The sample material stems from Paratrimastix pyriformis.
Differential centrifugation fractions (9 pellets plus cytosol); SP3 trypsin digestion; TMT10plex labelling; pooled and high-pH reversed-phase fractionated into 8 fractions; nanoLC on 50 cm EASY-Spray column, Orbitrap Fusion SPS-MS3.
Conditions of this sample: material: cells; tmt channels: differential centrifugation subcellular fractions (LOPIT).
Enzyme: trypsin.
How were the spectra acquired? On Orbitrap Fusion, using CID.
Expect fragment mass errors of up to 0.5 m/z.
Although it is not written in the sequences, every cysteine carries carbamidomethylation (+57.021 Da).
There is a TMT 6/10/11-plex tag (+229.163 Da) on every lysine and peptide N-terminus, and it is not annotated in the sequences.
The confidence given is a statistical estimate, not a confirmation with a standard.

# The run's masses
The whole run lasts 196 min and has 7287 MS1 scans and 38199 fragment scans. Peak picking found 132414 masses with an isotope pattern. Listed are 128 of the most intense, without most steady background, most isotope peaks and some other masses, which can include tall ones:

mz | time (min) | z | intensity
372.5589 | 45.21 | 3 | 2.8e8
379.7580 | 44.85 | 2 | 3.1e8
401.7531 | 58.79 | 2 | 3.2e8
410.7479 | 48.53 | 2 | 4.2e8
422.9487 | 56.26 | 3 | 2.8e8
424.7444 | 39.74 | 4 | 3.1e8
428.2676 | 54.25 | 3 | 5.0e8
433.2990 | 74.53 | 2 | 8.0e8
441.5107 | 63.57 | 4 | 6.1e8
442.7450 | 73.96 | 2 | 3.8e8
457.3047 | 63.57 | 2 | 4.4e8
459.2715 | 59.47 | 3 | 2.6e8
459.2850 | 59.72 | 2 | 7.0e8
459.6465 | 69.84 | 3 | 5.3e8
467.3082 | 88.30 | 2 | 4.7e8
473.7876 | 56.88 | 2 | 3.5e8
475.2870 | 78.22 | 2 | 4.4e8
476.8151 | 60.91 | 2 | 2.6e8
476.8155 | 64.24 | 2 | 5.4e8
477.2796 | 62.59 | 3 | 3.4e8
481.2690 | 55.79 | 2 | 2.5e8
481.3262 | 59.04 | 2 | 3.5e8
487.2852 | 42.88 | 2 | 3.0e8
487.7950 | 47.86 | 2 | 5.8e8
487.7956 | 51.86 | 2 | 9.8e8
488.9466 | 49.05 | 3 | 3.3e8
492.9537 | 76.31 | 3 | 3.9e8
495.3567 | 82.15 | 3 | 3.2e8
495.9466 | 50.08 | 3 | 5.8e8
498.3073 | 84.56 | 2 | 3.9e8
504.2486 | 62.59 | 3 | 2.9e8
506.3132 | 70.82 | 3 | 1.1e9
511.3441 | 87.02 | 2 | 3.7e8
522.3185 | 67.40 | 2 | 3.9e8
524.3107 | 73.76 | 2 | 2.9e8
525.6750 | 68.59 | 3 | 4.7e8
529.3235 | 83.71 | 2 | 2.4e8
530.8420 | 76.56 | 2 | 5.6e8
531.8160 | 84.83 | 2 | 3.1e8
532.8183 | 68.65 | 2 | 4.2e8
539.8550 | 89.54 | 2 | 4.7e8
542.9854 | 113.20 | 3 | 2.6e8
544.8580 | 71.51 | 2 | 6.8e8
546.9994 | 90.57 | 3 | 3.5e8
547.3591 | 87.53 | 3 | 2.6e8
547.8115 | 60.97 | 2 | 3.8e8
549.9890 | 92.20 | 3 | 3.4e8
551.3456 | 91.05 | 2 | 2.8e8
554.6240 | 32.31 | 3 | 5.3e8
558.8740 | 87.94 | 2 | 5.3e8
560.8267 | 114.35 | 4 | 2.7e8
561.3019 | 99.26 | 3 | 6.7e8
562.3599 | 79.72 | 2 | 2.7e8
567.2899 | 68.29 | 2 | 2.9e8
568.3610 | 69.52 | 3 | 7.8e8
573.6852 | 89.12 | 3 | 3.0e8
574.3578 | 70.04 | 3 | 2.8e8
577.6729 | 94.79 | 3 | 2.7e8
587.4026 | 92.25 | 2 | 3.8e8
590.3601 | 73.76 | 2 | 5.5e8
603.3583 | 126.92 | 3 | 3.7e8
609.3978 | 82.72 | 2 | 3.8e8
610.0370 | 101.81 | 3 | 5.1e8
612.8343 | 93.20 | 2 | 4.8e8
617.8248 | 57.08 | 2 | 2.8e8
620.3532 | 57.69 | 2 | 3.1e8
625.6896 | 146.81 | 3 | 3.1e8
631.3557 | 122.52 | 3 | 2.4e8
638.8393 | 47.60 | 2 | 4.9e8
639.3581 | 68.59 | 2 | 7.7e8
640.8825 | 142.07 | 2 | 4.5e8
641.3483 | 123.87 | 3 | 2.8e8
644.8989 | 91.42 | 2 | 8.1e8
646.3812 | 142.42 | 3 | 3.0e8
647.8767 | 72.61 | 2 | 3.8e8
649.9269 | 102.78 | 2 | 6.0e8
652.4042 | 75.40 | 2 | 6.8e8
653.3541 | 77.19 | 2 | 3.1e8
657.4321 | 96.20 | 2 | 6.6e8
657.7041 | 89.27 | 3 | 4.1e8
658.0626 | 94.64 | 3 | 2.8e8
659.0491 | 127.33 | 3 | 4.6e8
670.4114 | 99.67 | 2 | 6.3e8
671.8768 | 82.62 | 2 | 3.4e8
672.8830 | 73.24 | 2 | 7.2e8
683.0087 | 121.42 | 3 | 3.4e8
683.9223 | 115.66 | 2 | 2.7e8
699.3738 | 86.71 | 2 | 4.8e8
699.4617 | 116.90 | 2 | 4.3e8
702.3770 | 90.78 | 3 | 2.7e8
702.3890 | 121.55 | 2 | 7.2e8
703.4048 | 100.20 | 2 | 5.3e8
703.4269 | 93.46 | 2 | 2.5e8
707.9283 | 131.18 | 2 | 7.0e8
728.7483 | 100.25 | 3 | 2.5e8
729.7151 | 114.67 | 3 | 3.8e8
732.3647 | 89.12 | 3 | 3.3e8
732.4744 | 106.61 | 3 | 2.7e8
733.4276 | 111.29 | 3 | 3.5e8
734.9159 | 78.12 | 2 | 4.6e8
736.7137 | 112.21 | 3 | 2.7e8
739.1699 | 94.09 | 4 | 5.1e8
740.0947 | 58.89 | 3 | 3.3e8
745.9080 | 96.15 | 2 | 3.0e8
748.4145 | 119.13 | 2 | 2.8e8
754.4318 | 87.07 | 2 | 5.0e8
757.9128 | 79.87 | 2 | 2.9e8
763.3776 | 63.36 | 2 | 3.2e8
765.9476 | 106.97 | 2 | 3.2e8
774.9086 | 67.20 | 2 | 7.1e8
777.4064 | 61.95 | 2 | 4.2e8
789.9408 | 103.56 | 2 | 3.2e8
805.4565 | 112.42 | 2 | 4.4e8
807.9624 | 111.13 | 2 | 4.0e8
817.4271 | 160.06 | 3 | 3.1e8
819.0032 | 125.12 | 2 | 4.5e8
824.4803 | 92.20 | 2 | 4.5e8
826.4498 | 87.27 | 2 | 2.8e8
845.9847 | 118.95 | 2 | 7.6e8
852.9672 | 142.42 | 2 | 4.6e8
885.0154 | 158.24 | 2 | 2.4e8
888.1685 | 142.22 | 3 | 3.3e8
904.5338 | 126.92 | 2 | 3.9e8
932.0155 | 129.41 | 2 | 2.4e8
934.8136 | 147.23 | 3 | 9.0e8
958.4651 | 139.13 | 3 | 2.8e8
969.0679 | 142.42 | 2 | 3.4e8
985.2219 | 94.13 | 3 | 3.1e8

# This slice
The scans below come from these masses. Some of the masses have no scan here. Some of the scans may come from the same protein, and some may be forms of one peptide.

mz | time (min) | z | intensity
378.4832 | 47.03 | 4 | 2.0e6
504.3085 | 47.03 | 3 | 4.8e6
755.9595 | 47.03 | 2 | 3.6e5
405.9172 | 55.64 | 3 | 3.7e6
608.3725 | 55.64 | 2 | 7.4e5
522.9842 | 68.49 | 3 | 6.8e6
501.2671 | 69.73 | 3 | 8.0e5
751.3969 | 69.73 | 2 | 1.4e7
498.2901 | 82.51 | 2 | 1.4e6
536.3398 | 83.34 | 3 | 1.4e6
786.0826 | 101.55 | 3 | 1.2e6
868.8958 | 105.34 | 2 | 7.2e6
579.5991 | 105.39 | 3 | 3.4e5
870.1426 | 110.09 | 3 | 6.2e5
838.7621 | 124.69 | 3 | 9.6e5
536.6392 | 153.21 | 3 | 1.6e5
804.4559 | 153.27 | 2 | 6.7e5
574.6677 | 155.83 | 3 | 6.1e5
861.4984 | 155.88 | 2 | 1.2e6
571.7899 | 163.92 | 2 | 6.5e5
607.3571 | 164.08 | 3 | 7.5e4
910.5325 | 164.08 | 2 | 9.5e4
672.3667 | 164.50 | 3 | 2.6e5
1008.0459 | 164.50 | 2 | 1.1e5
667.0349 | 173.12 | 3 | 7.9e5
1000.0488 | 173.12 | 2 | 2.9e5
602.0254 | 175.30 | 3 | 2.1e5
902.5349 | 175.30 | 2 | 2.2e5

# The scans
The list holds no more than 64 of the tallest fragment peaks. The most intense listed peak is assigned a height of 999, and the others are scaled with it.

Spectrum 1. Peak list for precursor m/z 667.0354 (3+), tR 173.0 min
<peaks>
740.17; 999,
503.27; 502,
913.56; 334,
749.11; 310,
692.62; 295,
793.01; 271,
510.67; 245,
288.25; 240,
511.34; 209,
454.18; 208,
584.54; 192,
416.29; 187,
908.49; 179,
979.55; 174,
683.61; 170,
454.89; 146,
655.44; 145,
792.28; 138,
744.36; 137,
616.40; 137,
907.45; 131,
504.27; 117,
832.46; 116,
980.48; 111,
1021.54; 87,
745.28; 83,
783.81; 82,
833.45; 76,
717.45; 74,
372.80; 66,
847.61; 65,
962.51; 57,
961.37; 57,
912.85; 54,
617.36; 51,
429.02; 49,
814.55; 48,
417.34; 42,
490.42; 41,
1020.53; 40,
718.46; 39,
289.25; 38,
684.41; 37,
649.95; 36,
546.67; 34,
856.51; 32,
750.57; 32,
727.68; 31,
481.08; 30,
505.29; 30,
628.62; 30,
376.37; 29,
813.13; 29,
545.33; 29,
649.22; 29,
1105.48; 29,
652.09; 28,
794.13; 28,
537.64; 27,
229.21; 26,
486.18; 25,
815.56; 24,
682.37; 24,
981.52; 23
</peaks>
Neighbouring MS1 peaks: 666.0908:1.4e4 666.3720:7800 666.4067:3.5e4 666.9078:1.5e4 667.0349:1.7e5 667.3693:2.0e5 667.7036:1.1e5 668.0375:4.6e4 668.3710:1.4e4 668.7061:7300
Best hit: LMAAQYLFDTISQLR - 99%
What each peak is: {"740.17": "b(11)-H2O^2+", "503.27": "y(4)", "749.11": "b(11)^2+", "692.62": "y(11)^2+ or b(10)^2+", "510.67": "b(7)^2+", "288.25": "y(2)", "584.54": "b(8)^2+", "416.29": "y(3)", "979.55": "y(8)", "683.61": "b(10)-H2O^2+ or y(11)-H2O^2+", "792.28": "b(12)^2+", "744.36": "b(5)", "616.40": "y(5) or b(4)", "907.45": "b(6)", "504.27": "y(4) isotope", "832.46": "y(7)", "980.48": "y(8) isotope", "745.28": "b(5) isotope", "833.45": "y(7) isotope", "717.45": "y(6)", "962.51": "y(8)-NH3", "417.34": "y(3) isotope", "490.42": "y(8)^2+", "1020.53": "b(7)", "718.46": "y(6) isotope", "856.51": "b(13)^2+", "545.33": "b(3)"}

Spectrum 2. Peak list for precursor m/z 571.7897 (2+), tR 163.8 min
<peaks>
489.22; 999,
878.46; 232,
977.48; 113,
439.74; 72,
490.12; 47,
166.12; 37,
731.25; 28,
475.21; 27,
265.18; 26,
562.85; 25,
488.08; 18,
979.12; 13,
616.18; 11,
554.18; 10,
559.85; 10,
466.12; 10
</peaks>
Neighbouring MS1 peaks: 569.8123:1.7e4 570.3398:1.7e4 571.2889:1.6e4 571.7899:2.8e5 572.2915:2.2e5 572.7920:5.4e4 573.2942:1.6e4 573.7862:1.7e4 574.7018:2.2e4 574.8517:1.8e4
Best hit: EAWDFVF - 99%
What each peak is: {"878.46": "b(5)", "977.48": "b(6)", "166.12": "y(1)", "731.25": "b(4)", "265.18": "y(2)", "562.85": "parent-H2O^2+"}

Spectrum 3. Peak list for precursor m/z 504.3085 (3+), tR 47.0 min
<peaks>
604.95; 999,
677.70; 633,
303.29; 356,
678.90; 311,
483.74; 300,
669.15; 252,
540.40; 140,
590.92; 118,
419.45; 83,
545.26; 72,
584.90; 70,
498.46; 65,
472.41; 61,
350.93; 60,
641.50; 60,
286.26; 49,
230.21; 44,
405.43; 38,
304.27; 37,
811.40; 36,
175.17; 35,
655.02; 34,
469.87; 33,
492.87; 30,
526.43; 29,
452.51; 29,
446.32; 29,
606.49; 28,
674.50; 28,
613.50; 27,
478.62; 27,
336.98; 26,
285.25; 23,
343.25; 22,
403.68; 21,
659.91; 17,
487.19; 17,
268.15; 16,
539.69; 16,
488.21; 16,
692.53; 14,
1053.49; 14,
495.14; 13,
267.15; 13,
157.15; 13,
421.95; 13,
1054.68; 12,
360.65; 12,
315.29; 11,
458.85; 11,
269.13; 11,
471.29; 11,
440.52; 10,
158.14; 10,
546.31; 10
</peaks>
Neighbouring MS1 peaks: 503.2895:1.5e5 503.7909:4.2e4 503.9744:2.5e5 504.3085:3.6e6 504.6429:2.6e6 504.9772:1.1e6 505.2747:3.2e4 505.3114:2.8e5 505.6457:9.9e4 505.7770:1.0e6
Best hit: LKHELEQR - 99%
What each peak is: {"604.95": "b(6)^2+", "303.29": "y(2)", "483.74": "b(4)^2+", "669.15": "b(7)^2+", "540.40": "b(5)^2+", "419.45": "b(3)^2+", "545.26": "y(4)", "584.90": "y(7)^2+", "498.46": "parent-H2O^3+", "350.93": "b(2)^2+", "286.26": "y(2)-NH3", "811.40": "y(6)", "175.17": "y(1)", "674.50": "y(5)", "285.25": "y(2)-H2O", "343.25": "b(1)", "546.31": "y(4) isotope"}

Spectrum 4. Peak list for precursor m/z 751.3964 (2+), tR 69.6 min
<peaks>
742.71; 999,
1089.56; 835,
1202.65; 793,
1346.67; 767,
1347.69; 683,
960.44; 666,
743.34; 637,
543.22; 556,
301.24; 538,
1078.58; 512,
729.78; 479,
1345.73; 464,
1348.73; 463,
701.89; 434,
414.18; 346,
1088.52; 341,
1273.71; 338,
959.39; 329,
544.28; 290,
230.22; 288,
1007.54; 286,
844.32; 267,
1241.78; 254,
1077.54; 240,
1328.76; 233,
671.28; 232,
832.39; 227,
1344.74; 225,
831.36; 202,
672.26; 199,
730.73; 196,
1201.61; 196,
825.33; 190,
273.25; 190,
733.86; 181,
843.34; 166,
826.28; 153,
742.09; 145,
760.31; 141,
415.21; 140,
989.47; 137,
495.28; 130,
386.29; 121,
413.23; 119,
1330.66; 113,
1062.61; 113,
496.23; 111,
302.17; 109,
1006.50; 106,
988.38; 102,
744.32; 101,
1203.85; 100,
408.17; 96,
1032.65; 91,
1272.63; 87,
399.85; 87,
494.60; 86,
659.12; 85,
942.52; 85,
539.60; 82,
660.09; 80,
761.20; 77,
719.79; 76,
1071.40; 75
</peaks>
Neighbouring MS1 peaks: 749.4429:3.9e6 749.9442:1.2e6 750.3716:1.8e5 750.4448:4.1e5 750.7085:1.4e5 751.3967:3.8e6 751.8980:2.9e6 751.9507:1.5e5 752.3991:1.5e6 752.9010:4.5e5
Best hit: AIEQATYAYSR - 99%
What each peak is: {"742.71": "parent-H2O^2+", "543.22": "b(3)", "301.24": "b(1)", "414.18": "b(2)", "1088.52": "y(9)", "959.39": "y(8)", "1077.54": "b(8)", "671.28": "b(4)", "831.36": "y(7)", "1201.61": "y(10)", "825.33": "b(6)-H2O", "273.25": "a(1)", "843.34": "b(6)", "760.31": "y(6)", "989.47": "b(7)-NH3", "386.29": "a(2)", "1006.50": "b(7)", "988.38": "b(7)-H2O", "408.17": "y(3)-NH3", "659.12": "y(5)", "761.20": "y(6) isotope", "1071.40": "y(9)-NH3"}

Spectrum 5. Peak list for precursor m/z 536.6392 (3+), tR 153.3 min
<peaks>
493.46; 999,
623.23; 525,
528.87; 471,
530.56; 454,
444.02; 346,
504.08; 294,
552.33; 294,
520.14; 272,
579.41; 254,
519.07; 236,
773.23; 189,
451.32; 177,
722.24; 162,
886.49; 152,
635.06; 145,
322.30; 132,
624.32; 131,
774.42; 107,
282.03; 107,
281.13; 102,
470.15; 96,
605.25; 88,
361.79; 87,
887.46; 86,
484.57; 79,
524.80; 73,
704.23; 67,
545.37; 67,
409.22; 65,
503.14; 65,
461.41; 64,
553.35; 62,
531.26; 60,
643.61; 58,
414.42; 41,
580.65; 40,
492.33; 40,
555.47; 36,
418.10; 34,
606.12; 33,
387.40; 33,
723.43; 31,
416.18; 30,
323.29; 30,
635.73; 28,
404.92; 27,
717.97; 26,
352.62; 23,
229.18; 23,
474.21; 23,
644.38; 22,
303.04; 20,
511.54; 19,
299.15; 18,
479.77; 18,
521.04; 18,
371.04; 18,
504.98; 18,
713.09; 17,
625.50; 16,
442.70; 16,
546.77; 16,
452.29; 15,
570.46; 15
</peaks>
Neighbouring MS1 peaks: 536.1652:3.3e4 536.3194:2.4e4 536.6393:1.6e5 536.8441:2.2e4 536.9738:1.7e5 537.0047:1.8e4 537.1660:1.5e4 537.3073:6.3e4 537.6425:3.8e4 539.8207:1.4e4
Best hit: LAMIDLVATEFR - 99%
What each peak is: {"493.46": "b(7)^2+", "623.23": "y(5)", "528.87": "b(8)^2+", "530.56": "parent-H2O^3+", "444.02": "b(6)^2+", "552.33": "y(4)", "579.41": "b(9)^2+", "773.23": "b(5)", "451.32": "y(3)", "722.24": "y(6)", "886.49": "b(6)", "635.06": "b(10)-H2O^2+", "322.30": "y(2)", "624.32": "y(5) isotope", "774.42": "b(5) isotope", "605.25": "y(5)-H2O", "361.79": "y(6)^2+", "887.46": "b(6) isotope", "545.37": "b(3)", "553.35": "y(4) isotope", "414.42": "b(2)", "606.12": "y(5)-H2O isotope", "723.43": "y(6) isotope", "452.29": "y(3) isotope"}

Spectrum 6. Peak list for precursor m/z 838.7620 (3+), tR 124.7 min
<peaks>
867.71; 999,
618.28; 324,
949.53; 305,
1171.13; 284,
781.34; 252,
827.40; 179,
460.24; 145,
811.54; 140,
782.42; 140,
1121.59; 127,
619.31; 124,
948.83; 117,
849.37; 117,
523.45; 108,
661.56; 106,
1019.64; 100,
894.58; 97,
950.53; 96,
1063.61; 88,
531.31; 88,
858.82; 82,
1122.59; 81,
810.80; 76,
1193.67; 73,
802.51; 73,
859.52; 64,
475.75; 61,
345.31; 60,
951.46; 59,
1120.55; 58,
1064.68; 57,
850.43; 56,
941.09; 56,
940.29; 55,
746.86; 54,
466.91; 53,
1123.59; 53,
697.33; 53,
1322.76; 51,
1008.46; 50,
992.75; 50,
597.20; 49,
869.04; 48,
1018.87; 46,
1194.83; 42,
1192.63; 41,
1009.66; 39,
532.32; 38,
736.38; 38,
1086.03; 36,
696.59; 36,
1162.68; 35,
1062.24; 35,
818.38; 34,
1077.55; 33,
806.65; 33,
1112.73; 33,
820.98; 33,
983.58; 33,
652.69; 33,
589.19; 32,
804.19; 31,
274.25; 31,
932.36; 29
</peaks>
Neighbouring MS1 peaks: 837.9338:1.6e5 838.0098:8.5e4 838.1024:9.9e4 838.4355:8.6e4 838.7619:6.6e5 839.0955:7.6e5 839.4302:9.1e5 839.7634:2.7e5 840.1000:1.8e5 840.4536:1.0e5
Best hit: STGNFLTLEEANNLYSADAVR - 99%
What each peak is: {"867.71": "b(14)^2+", "618.28": "y(6)", "781.34": "y(7)", "460.24": "y(4)", "782.42": "y(7) isotope", "619.31": "y(6) isotope", "948.83": "b(15)^2+", "849.37": "b(6)", "661.56": "b(10)^2+", "894.58": "y(8)", "1063.61": "b(8)", "531.31": "y(5)", "1193.67": "y(11)", "345.31": "y(3)", "1064.68": "b(8) isotope", "850.43": "b(6) isotope", "1322.76": "y(12)", "1008.46": "y(9)", "1194.83": "y(11) isotope", "1192.63": "b(9)", "1009.66": "y(9) isotope", "532.32": "y(5) isotope", "736.38": "b(5)", "983.58": "b(16)-H2O^2+", "274.25": "y(2)"}

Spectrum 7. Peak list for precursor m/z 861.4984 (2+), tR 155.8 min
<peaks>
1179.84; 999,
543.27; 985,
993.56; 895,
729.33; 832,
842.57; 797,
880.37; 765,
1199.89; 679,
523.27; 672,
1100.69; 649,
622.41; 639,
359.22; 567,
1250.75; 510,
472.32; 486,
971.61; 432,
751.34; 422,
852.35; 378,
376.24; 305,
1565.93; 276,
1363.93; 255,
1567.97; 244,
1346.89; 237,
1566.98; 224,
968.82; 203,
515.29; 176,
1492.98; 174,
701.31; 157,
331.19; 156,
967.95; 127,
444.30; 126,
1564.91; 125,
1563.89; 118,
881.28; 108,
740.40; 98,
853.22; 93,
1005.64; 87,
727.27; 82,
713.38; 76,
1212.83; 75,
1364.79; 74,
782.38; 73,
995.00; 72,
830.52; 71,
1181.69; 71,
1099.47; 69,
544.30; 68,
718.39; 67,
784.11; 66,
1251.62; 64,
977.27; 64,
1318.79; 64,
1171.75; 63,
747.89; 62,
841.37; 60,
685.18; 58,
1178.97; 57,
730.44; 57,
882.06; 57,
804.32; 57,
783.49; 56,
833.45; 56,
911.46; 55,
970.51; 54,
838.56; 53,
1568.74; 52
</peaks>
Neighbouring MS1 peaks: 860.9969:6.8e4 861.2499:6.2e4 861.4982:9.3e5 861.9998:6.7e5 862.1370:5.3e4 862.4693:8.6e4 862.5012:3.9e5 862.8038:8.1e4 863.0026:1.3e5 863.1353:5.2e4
Best hit: ELAWIEEVFK - 99%
What each peak is: {"1179.84": "y(7)", "543.27": "b(3)", "993.56": "y(6)", "729.33": "b(4)", "842.57": "b(5)", "880.37": "y(5)", "1199.89": "b(8)", "523.27": "y(2)", "1100.69": "b(7)", "622.41": "y(3)", "359.22": "b(1)", "1250.75": "y(8)", "472.32": "b(2)", "971.61": "b(6)", "751.34": "y(4)", "852.35": "parent-H2O^2+", "376.24": "y(1)", "1363.93": "y(9)", "1346.89": "b(9) or y(9)-NH3", "515.29": "a(3)", "701.31": "a(4)", "331.19": "a(1)", "444.30": "a(2)", "881.28": "y(5) isotope", "1364.79": "y(9) isotope", "1181.69": "b(8)-H2O", "544.30": "b(3) isotope", "1251.62": "y(8) isotope", "1318.79": "a(9)", "1171.75": "a(8)", "730.44": "b(4) isotope"}

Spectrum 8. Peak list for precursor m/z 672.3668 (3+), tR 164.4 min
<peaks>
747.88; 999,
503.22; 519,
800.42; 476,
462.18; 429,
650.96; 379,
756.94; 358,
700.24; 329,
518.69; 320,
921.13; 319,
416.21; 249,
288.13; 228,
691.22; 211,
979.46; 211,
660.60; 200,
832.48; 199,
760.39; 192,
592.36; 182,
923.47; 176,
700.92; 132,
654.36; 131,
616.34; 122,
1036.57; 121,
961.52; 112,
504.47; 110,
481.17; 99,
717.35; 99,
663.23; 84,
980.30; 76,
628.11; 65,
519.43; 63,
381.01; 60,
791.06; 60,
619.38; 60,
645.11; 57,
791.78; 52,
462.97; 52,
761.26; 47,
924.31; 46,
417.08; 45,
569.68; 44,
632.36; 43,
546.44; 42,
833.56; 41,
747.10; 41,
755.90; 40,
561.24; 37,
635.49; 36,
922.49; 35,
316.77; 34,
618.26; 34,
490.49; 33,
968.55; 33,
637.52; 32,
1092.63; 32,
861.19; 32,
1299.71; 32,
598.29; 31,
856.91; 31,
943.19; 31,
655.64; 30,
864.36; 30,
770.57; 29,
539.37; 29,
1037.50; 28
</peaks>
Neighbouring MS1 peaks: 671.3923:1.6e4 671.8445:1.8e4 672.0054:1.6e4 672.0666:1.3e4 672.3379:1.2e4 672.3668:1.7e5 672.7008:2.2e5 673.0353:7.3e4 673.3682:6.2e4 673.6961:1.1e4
Relative to scan 1, this peptide measures about 15.99 Da heavier. Recurring here: scan 1's y(2), y(3), y(4), y(6), y(7) and y(8). Shifted by that mass, divided by the ion's charge: scan 1's b(3) to 561.24, b(5) to 760.39, b(6) to 923.47, b(7) to 1036.57, b(7)^2+ to 518.69.
Best hit: LM[+15.9949]AAQYLFDTISQLR - 99%
What each peak is: {"747.88": "b(11)-H2O^2+", "503.22": "y(4)", "800.42": "b(12)^2+", "462.18": "a(2)", "756.94": "b(11)^2+", "700.24": "b(10)^2+", "518.69": "b(7)^2+", "921.13": "b(14)^2+", "416.21": "y(3)", "288.13": "y(2)", "979.46": "y(8)", "832.48": "y(7)", "760.39": "b(5)", "592.36": "b(8)^2+", "923.47": "b(6)", "616.34": "y(5)", "1036.57": "b(7)", "961.52": "y(8)-H2O", "481.17": "y(8)-H2O^2+", "717.35": "y(6)", "980.30": "y(8) isotope", "619.38": "y(10)-H2O^2+", "761.26": "b(5) isotope", "924.31": "b(6) isotope", "417.08": "y(3) isotope", "632.36": "b(4)", "833.56": "y(7) isotope", "561.24": "b(3)", "1092.63": "y(9)", "598.29": "y(5)-H2O", "864.36": "b(13)^2+", "1037.50": "b(7) isotope"}

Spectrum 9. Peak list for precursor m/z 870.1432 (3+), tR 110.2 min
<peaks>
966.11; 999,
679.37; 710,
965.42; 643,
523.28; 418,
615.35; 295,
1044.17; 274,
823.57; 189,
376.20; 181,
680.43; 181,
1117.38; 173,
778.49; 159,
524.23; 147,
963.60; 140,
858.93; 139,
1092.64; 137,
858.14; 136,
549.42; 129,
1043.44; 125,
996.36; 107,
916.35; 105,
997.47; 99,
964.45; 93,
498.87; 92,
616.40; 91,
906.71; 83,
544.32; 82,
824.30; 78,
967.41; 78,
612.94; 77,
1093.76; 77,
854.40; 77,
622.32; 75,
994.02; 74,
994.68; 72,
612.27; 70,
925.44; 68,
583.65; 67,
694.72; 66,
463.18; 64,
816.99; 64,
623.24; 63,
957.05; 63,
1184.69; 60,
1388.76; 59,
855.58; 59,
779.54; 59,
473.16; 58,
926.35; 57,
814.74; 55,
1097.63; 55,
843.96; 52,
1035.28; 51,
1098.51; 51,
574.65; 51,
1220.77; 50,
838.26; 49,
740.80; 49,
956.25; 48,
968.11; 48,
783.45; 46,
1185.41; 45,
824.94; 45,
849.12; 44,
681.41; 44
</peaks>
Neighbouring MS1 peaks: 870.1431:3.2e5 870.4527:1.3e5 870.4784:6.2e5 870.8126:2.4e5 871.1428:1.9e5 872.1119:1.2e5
Best hit: TAAAAPAAAATSGFQEGQVGVFK - 99%
What each peak is: {"679.37": "y(4)", "965.42": "b(19)^2+", "523.28": "y(2)", "615.35": "b(5)", "823.57": "b(16)^2+", "376.20": "y(1)", "680.43": "y(4) isotope", "1117.38": "b(22)^2+", "778.49": "y(5)", "524.23": "y(2) isotope", "963.60": "y(7)", "1092.64": "y(8)", "549.42": "b(11)^2+", "1043.44": "b(21)^2+", "916.35": "b(18)^2+", "964.45": "y(7) isotope", "498.87": "b(10)^2+", "616.40": "b(5) isotope", "906.71": "y(6) or b(18)-H2O^2+", "544.32": "b(4)", "1093.76": "y(8) isotope", "854.40": "b(8)", "622.32": "y(3)", "994.02": "b(20)^2+", "925.44": "b(9)", "1184.69": "b(12)", "1388.76": "b(14)", "779.54": "y(5) isotope", "1097.63": "b(11)", "1220.77": "y(9)", "783.45": "b(7)"}

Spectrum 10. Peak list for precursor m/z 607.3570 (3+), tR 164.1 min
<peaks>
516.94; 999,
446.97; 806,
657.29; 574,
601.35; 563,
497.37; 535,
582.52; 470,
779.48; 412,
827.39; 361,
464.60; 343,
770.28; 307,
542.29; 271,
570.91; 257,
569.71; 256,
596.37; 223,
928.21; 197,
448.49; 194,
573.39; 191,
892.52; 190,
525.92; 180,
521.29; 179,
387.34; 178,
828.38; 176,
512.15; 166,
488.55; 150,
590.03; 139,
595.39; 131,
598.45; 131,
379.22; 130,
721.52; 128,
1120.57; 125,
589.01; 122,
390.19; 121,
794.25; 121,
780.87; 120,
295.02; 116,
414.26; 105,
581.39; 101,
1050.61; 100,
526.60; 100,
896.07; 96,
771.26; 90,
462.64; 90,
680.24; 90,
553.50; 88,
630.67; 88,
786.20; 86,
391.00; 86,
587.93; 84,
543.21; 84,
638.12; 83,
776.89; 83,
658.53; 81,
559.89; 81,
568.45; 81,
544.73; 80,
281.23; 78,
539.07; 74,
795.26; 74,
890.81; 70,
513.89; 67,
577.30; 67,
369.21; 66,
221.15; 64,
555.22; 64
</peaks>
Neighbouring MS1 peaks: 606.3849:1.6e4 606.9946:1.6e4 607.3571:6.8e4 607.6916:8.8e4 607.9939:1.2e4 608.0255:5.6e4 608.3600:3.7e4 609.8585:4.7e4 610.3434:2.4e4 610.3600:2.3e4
Best hit: LLLPLLTGIDYM[+15.9949]GR - 99%
What each peak is: {"516.94": "b(8)-H2O^2+", "446.97": "b(6)^2+", "657.29": "y(5)", "601.35": "parent-H2O^3+", "497.37": "b(7)^2+", "582.52": "b(9)^2+", "779.48": "b(5)", "827.39": "y(7)", "464.60": "y(8)^2+", "770.28": "y(6)", "542.29": "y(4)", "928.21": "y(8)", "573.39": "b(9)-H2O^2+", "892.52": "b(6)", "525.92": "b(8)^2+", "521.29": "y(9)^2+", "828.38": "y(7) isotope", "488.55": "b(7)-H2O^2+", "379.22": "y(3)", "721.52": "b(11)^2+", "414.26": "y(7)^2+", "1050.61": "b(8)", "771.26": "y(6) isotope", "543.21": "y(4) isotope"}

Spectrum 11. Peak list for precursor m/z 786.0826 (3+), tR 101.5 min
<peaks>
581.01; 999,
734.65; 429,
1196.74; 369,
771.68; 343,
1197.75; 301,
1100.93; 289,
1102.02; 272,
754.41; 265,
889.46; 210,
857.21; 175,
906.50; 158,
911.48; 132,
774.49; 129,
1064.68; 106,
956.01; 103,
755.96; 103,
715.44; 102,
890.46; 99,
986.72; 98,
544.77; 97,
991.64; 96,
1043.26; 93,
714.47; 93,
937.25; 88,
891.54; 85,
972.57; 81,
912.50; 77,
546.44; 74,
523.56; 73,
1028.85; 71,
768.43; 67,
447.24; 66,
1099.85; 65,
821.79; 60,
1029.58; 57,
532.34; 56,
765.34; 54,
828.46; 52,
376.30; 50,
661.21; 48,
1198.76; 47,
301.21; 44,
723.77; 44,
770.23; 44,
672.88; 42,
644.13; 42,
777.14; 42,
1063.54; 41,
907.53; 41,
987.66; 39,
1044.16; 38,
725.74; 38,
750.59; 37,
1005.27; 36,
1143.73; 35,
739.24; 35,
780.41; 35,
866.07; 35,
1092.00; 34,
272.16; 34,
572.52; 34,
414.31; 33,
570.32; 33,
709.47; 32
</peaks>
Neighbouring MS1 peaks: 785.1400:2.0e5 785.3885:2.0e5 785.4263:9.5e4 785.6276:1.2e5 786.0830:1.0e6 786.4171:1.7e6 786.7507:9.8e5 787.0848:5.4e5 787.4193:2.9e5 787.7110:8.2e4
Best hit: ALSCLDRDPSTPVACVLPR - 99%
What each peak is: {"581.01": "b(8)^2+", "734.65": "y(13)^2+", "1196.74": "y(11)", "771.68": "b(12)^2+", "1197.75": "y(11) isotope", "889.46": "b(6)", "857.21": "b(14)^2+", "911.48": "y(8)", "774.49": "b(5)", "715.44": "y(6)", "890.46": "b(6) isotope", "986.72": "b(16)^2+", "1043.26": "b(17)^2+", "714.47": "b(11)-H2O^2+", "937.25": "b(15)^2+", "912.50": "y(8) isotope", "301.21": "b(1)", "672.88": "b(10)^2+", "272.16": "y(2)", "414.31": "b(2)"}

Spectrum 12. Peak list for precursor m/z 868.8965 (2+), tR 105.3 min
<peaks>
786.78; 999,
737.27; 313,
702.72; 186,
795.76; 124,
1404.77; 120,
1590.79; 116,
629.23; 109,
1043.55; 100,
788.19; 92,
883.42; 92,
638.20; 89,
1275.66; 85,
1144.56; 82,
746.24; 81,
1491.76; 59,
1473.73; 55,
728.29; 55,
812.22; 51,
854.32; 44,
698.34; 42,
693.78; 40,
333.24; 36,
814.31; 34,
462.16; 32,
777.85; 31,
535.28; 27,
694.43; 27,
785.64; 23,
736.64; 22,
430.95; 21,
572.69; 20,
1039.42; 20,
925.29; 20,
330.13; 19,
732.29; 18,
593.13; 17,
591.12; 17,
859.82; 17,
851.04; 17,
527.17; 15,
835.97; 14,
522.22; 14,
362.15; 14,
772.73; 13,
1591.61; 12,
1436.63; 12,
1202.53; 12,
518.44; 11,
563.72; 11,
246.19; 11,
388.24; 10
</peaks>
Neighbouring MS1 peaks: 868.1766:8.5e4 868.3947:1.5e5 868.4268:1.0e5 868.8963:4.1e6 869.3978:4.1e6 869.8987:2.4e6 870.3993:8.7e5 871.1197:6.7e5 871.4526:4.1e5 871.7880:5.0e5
Best hit: ASFYNACTMESVQ - 99%
What each peak is: {"1404.77": "b(10)", "1590.79": "b(12)", "1043.55": "b(7)", "883.42": "b(6)", "1275.66": "b(9)", "1144.56": "b(8)", "1491.76": "b(11)", "1473.73": "b(11)-H2O", "812.22": "b(5)", "854.32": "y(7)", "698.34": "b(4)", "333.24": "y(3)", "462.16": "y(4)", "535.28": "b(3)", "694.43": "y(6)", "1591.61": "b(12) isotope", "246.19": "y(2)"}

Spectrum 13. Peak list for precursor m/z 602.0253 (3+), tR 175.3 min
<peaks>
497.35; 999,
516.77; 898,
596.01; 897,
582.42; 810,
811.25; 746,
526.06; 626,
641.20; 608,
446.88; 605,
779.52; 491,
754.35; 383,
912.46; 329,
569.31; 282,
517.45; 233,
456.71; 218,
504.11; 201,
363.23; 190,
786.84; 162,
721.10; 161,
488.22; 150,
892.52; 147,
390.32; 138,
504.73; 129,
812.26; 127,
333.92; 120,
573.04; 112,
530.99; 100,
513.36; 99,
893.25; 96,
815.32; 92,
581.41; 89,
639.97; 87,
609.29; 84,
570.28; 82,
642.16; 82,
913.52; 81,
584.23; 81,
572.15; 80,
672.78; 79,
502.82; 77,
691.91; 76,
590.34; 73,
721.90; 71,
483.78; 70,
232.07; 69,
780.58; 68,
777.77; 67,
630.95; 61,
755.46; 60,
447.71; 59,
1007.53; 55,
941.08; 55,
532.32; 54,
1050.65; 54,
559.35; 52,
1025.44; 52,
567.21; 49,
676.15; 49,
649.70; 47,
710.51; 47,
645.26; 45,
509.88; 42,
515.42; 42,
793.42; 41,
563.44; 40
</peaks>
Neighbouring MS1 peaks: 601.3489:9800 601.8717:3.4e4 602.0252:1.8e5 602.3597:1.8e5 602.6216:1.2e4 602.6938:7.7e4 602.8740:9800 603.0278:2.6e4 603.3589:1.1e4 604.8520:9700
Compared with scan 10, this peptide measures about 16.00 Da lighter. Shared peaks include scan 10's b(5), b(6), b(6)^2+, b(7)^2+, b(8) and b(9)^2+. Moved by the same mass: scan 10's y(3) to 363.23, y(5) to 641.20, y(6) to 754.35, y(7) to 811.25, y(8) to 912.46.
Best hit: LLLPLLTGIDYMGR - 99%
What each peak is: {"497.35": "b(7)^2+", "516.77": "b(8)-H2O^2+", "596.01": "parent-H2O^3+", "582.42": "b(9)^2+", "811.25": "y(7)", "526.06": "y(4) or b(8)^2+", "641.20": "y(5)", "446.88": "b(6)^2+", "779.52": "b(5)", "754.35": "y(6)", "912.46": "y(8)", "569.31": "b(3)", "456.71": "y(8)^2+", "363.23": "y(3)", "786.84": "b(12)^2+", "892.52": "b(6)", "390.32": "b(5)^2+", "812.26": "y(7) isotope", "333.92": "b(4)^2+", "513.36": "y(9)^2+", "815.32": "b(13)^2+", "639.97": "b(10)^2+", "609.29": "y(11)-H2O^2+", "570.28": "b(3) isotope", "642.16": "y(5) isotope", "913.52": "y(8) isotope", "232.07": "y(2)", "780.58": "b(5) isotope", "630.95": "b(10)-H2O^2+", "755.46": "y(6) isotope", "1050.65": "b(8)", "1025.44": "y(9)"}

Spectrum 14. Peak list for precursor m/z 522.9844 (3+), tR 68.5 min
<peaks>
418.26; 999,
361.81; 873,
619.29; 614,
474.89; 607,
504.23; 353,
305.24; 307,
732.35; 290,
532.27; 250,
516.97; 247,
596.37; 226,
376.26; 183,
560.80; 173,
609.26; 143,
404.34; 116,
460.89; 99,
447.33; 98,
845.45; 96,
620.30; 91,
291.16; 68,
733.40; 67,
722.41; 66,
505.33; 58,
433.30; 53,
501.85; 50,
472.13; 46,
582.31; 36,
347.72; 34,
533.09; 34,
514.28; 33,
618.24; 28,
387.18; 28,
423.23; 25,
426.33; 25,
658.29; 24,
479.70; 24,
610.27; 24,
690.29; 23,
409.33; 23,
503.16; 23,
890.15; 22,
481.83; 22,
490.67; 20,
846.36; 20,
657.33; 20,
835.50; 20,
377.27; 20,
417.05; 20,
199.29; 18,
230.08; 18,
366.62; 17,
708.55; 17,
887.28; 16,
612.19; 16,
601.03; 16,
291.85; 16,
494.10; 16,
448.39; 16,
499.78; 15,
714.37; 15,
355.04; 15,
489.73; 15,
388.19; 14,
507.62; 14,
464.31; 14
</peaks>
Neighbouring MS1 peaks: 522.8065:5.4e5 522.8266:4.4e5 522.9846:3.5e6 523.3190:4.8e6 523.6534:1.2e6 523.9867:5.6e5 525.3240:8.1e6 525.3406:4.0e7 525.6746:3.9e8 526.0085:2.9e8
Best hit: ANGHLLIDGAK - 99%
What each peak is: {"418.26": "b(6)^2+", "361.81": "b(5)^2+", "619.29": "y(4)", "474.89": "b(7)^2+", "504.23": "y(3)", "305.24": "b(4)^2+", "732.35": "y(5)", "532.27": "b(8)^2+", "516.97": "parent-H2O^3+", "596.37": "b(10)^2+", "376.26": "y(1)", "560.80": "b(9)^2+", "609.26": "b(4)", "447.33": "y(2)", "845.45": "y(6)", "620.30": "y(4) isotope", "733.40": "y(5) isotope", "722.41": "b(5)", "505.33": "y(3) isotope", "472.13": "b(3)", "387.18": "a(2)", "423.23": "y(6)^2+", "479.70": "y(7)^2+", "610.27": "b(4) isotope", "846.36": "y(6) isotope", "377.27": "y(1) isotope", "448.39": "y(2) isotope"}

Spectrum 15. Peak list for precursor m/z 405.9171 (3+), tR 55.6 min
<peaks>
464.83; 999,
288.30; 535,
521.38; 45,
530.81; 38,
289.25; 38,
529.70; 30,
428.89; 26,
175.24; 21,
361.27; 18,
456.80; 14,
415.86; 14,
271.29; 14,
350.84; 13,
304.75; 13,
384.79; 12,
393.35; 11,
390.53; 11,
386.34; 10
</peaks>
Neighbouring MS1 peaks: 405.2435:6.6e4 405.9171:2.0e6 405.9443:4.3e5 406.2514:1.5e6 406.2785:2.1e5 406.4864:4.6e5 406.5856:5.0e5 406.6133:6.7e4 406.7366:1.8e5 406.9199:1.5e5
Best hit: RGVSALDLR - 99%
What each peak is: {"464.83": "b(7)^2+", "288.30": "y(2)", "521.38": "b(8)^2+", "175.24": "y(1)"}

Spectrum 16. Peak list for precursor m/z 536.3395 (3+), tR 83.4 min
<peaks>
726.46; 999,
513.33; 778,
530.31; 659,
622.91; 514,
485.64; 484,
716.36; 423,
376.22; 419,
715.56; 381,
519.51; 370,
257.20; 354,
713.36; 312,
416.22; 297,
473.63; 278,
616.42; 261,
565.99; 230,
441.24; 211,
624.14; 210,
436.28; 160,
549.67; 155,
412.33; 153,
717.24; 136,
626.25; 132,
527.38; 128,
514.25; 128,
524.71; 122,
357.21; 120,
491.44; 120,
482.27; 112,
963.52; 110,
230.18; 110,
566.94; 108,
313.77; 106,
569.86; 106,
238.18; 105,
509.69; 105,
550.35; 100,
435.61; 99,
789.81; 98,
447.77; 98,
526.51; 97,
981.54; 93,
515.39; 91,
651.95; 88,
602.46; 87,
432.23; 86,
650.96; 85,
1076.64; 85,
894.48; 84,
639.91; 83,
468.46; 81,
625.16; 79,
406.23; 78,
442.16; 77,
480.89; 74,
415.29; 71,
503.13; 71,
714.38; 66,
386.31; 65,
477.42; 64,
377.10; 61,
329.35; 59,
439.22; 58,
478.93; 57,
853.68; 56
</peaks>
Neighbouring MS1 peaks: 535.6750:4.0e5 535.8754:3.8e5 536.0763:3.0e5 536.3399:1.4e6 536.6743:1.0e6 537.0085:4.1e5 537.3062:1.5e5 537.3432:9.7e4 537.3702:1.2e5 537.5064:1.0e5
Best hit: VILGNPASIHK - 99%
What each peak is: {"726.46": "b(5)", "513.33": "y(2)", "530.31": "parent-H2O^3+", "376.22": "y(1)", "257.20": "y(2)^2+", "713.36": "y(4)", "616.42": "b(10)^2+", "441.24": "y(6)^2+", "412.33": "b(6)^2+", "626.25": "y(3)", "527.38": "a(3)", "514.25": "y(2) isotope", "357.21": "y(4)^2+", "491.44": "b(8)^2+", "482.27": "b(8)-H2O^2+", "963.52": "b(8)-H2O", "313.77": "y(3)^2+", "447.77": "b(7)^2+", "981.54": "b(8)", "432.23": "y(6)-H2O^2+", "1076.64": "b(9)-H2O", "894.48": "b(7)", "639.91": "y(10)^2+", "714.38": "y(4) isotope", "377.10": "y(1) isotope", "329.35": "b(1)"}

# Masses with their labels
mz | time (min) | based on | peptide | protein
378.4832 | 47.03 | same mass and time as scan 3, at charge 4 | LKHELEQR | leucine--tRNA ligase (A0ABQ8URH5)
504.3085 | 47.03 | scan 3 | LKHELEQR | leucine--tRNA ligase (A0ABQ8URH5)
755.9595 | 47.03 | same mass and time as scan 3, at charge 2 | LKHELEQR | leucine--tRNA ligase (A0ABQ8URH5)
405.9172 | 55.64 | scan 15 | RGVSALDLR | leucine--tRNA ligase (A0ABQ8URH5)
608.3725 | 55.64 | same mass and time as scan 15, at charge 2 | RGVSALDLR | leucine--tRNA ligase (A0ABQ8URH5)
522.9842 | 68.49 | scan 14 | ANGHLLIDGAK | leucine--tRNA ligase (A0ABQ8URH5)
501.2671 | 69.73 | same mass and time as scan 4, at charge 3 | AIEQATYAYSR | leucine--tRNA ligase (A0ABQ8URH5)
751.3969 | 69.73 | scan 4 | AIEQATYAYSR | leucine--tRNA ligase (A0ABQ8URH5)
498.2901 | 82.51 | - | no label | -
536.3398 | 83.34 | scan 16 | VILGNPASIHK | leucine--tRNA ligase (A0ABQ8URH5)
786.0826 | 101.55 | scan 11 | ALSCLDRDPSTPVACVLPR | CUE domain-containing protein (A0ABQ8UIP9)
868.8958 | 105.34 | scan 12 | ASFYNACTMESVQ | Phosphoserine aminotransferase (A0ABQ8URU9)
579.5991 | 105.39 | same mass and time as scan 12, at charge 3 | ASFYNACTMESVQ | Phosphoserine aminotransferase (A0ABQ8URU9)
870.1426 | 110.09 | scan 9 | TAAAAPAAAATSGFQEGQVGVFK | leucine--tRNA ligase (A0ABQ8URH5)
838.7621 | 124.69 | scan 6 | STGNFLTLEEANNLYSADAVR | leucine--tRNA ligase (A0ABQ8URH5)
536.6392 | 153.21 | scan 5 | LAMIDLVATEFR | CUE domain-containing protein (A0ABQ8UIP9)
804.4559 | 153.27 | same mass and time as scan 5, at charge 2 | LAMIDLVATEFR | CUE domain-containing protein (A0ABQ8UIP9)
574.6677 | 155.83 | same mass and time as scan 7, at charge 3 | ELAWIEEVFK | leucine--tRNA ligase (A0ABQ8URH5)
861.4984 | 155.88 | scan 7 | ELAWIEEVFK | leucine--tRNA ligase (A0ABQ8URH5)
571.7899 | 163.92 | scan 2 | EAWDFVF | leucine--tRNA ligase (A0ABQ8URH5)
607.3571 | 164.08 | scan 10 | LLLPLLTGIDYM[+15.9949]GR | CUE domain-containing protein (A0ABQ8UIP9)
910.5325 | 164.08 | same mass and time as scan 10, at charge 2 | LLLPLLTGIDYM[+15.9949]GR | CUE domain-containing protein (A0ABQ8UIP9)
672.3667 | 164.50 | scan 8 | LM[+15.9949]AAQYLFDTISQLR | leucine--tRNA ligase (A0ABQ8URH5)
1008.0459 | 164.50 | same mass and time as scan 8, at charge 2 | LM[+15.9949]AAQYLFDTISQLR | leucine--tRNA ligase (A0ABQ8URH5)
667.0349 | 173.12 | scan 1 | LMAAQYLFDTISQLR | leucine--tRNA ligase (A0ABQ8URH5)
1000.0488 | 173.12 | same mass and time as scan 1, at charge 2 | LMAAQYLFDTISQLR | leucine--tRNA ligase (A0ABQ8URH5)
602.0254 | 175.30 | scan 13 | LLLPLLTGIDYMGR | CUE domain-containing protein (A0ABQ8UIP9)
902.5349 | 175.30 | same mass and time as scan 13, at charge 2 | LLLPLLTGIDYMGR | CUE domain-containing protein (A0ABQ8UIP9)

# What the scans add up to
- Scans 1, 2, 3, 4, 6, 7, 8, 9, 14, 15 and 16: 10 peptides of leucine--tRNA ligase (PAPYR_1880, A0ABQ8URH5). These scans cover residues 111-118, 131-153, 668-674, 740-750, 754-774, 804-813, 874-884, 944-954, 968-982 and 1070-1078 of its 1165 residues.
- Scans 5, 10, 11 and 13: 3 peptides of CUE domain-containing protein (PAPYR_6616, A0ABQ8UIP9). These scans cover residues 405-416, 578-591 and 597-615 of its 923 residues.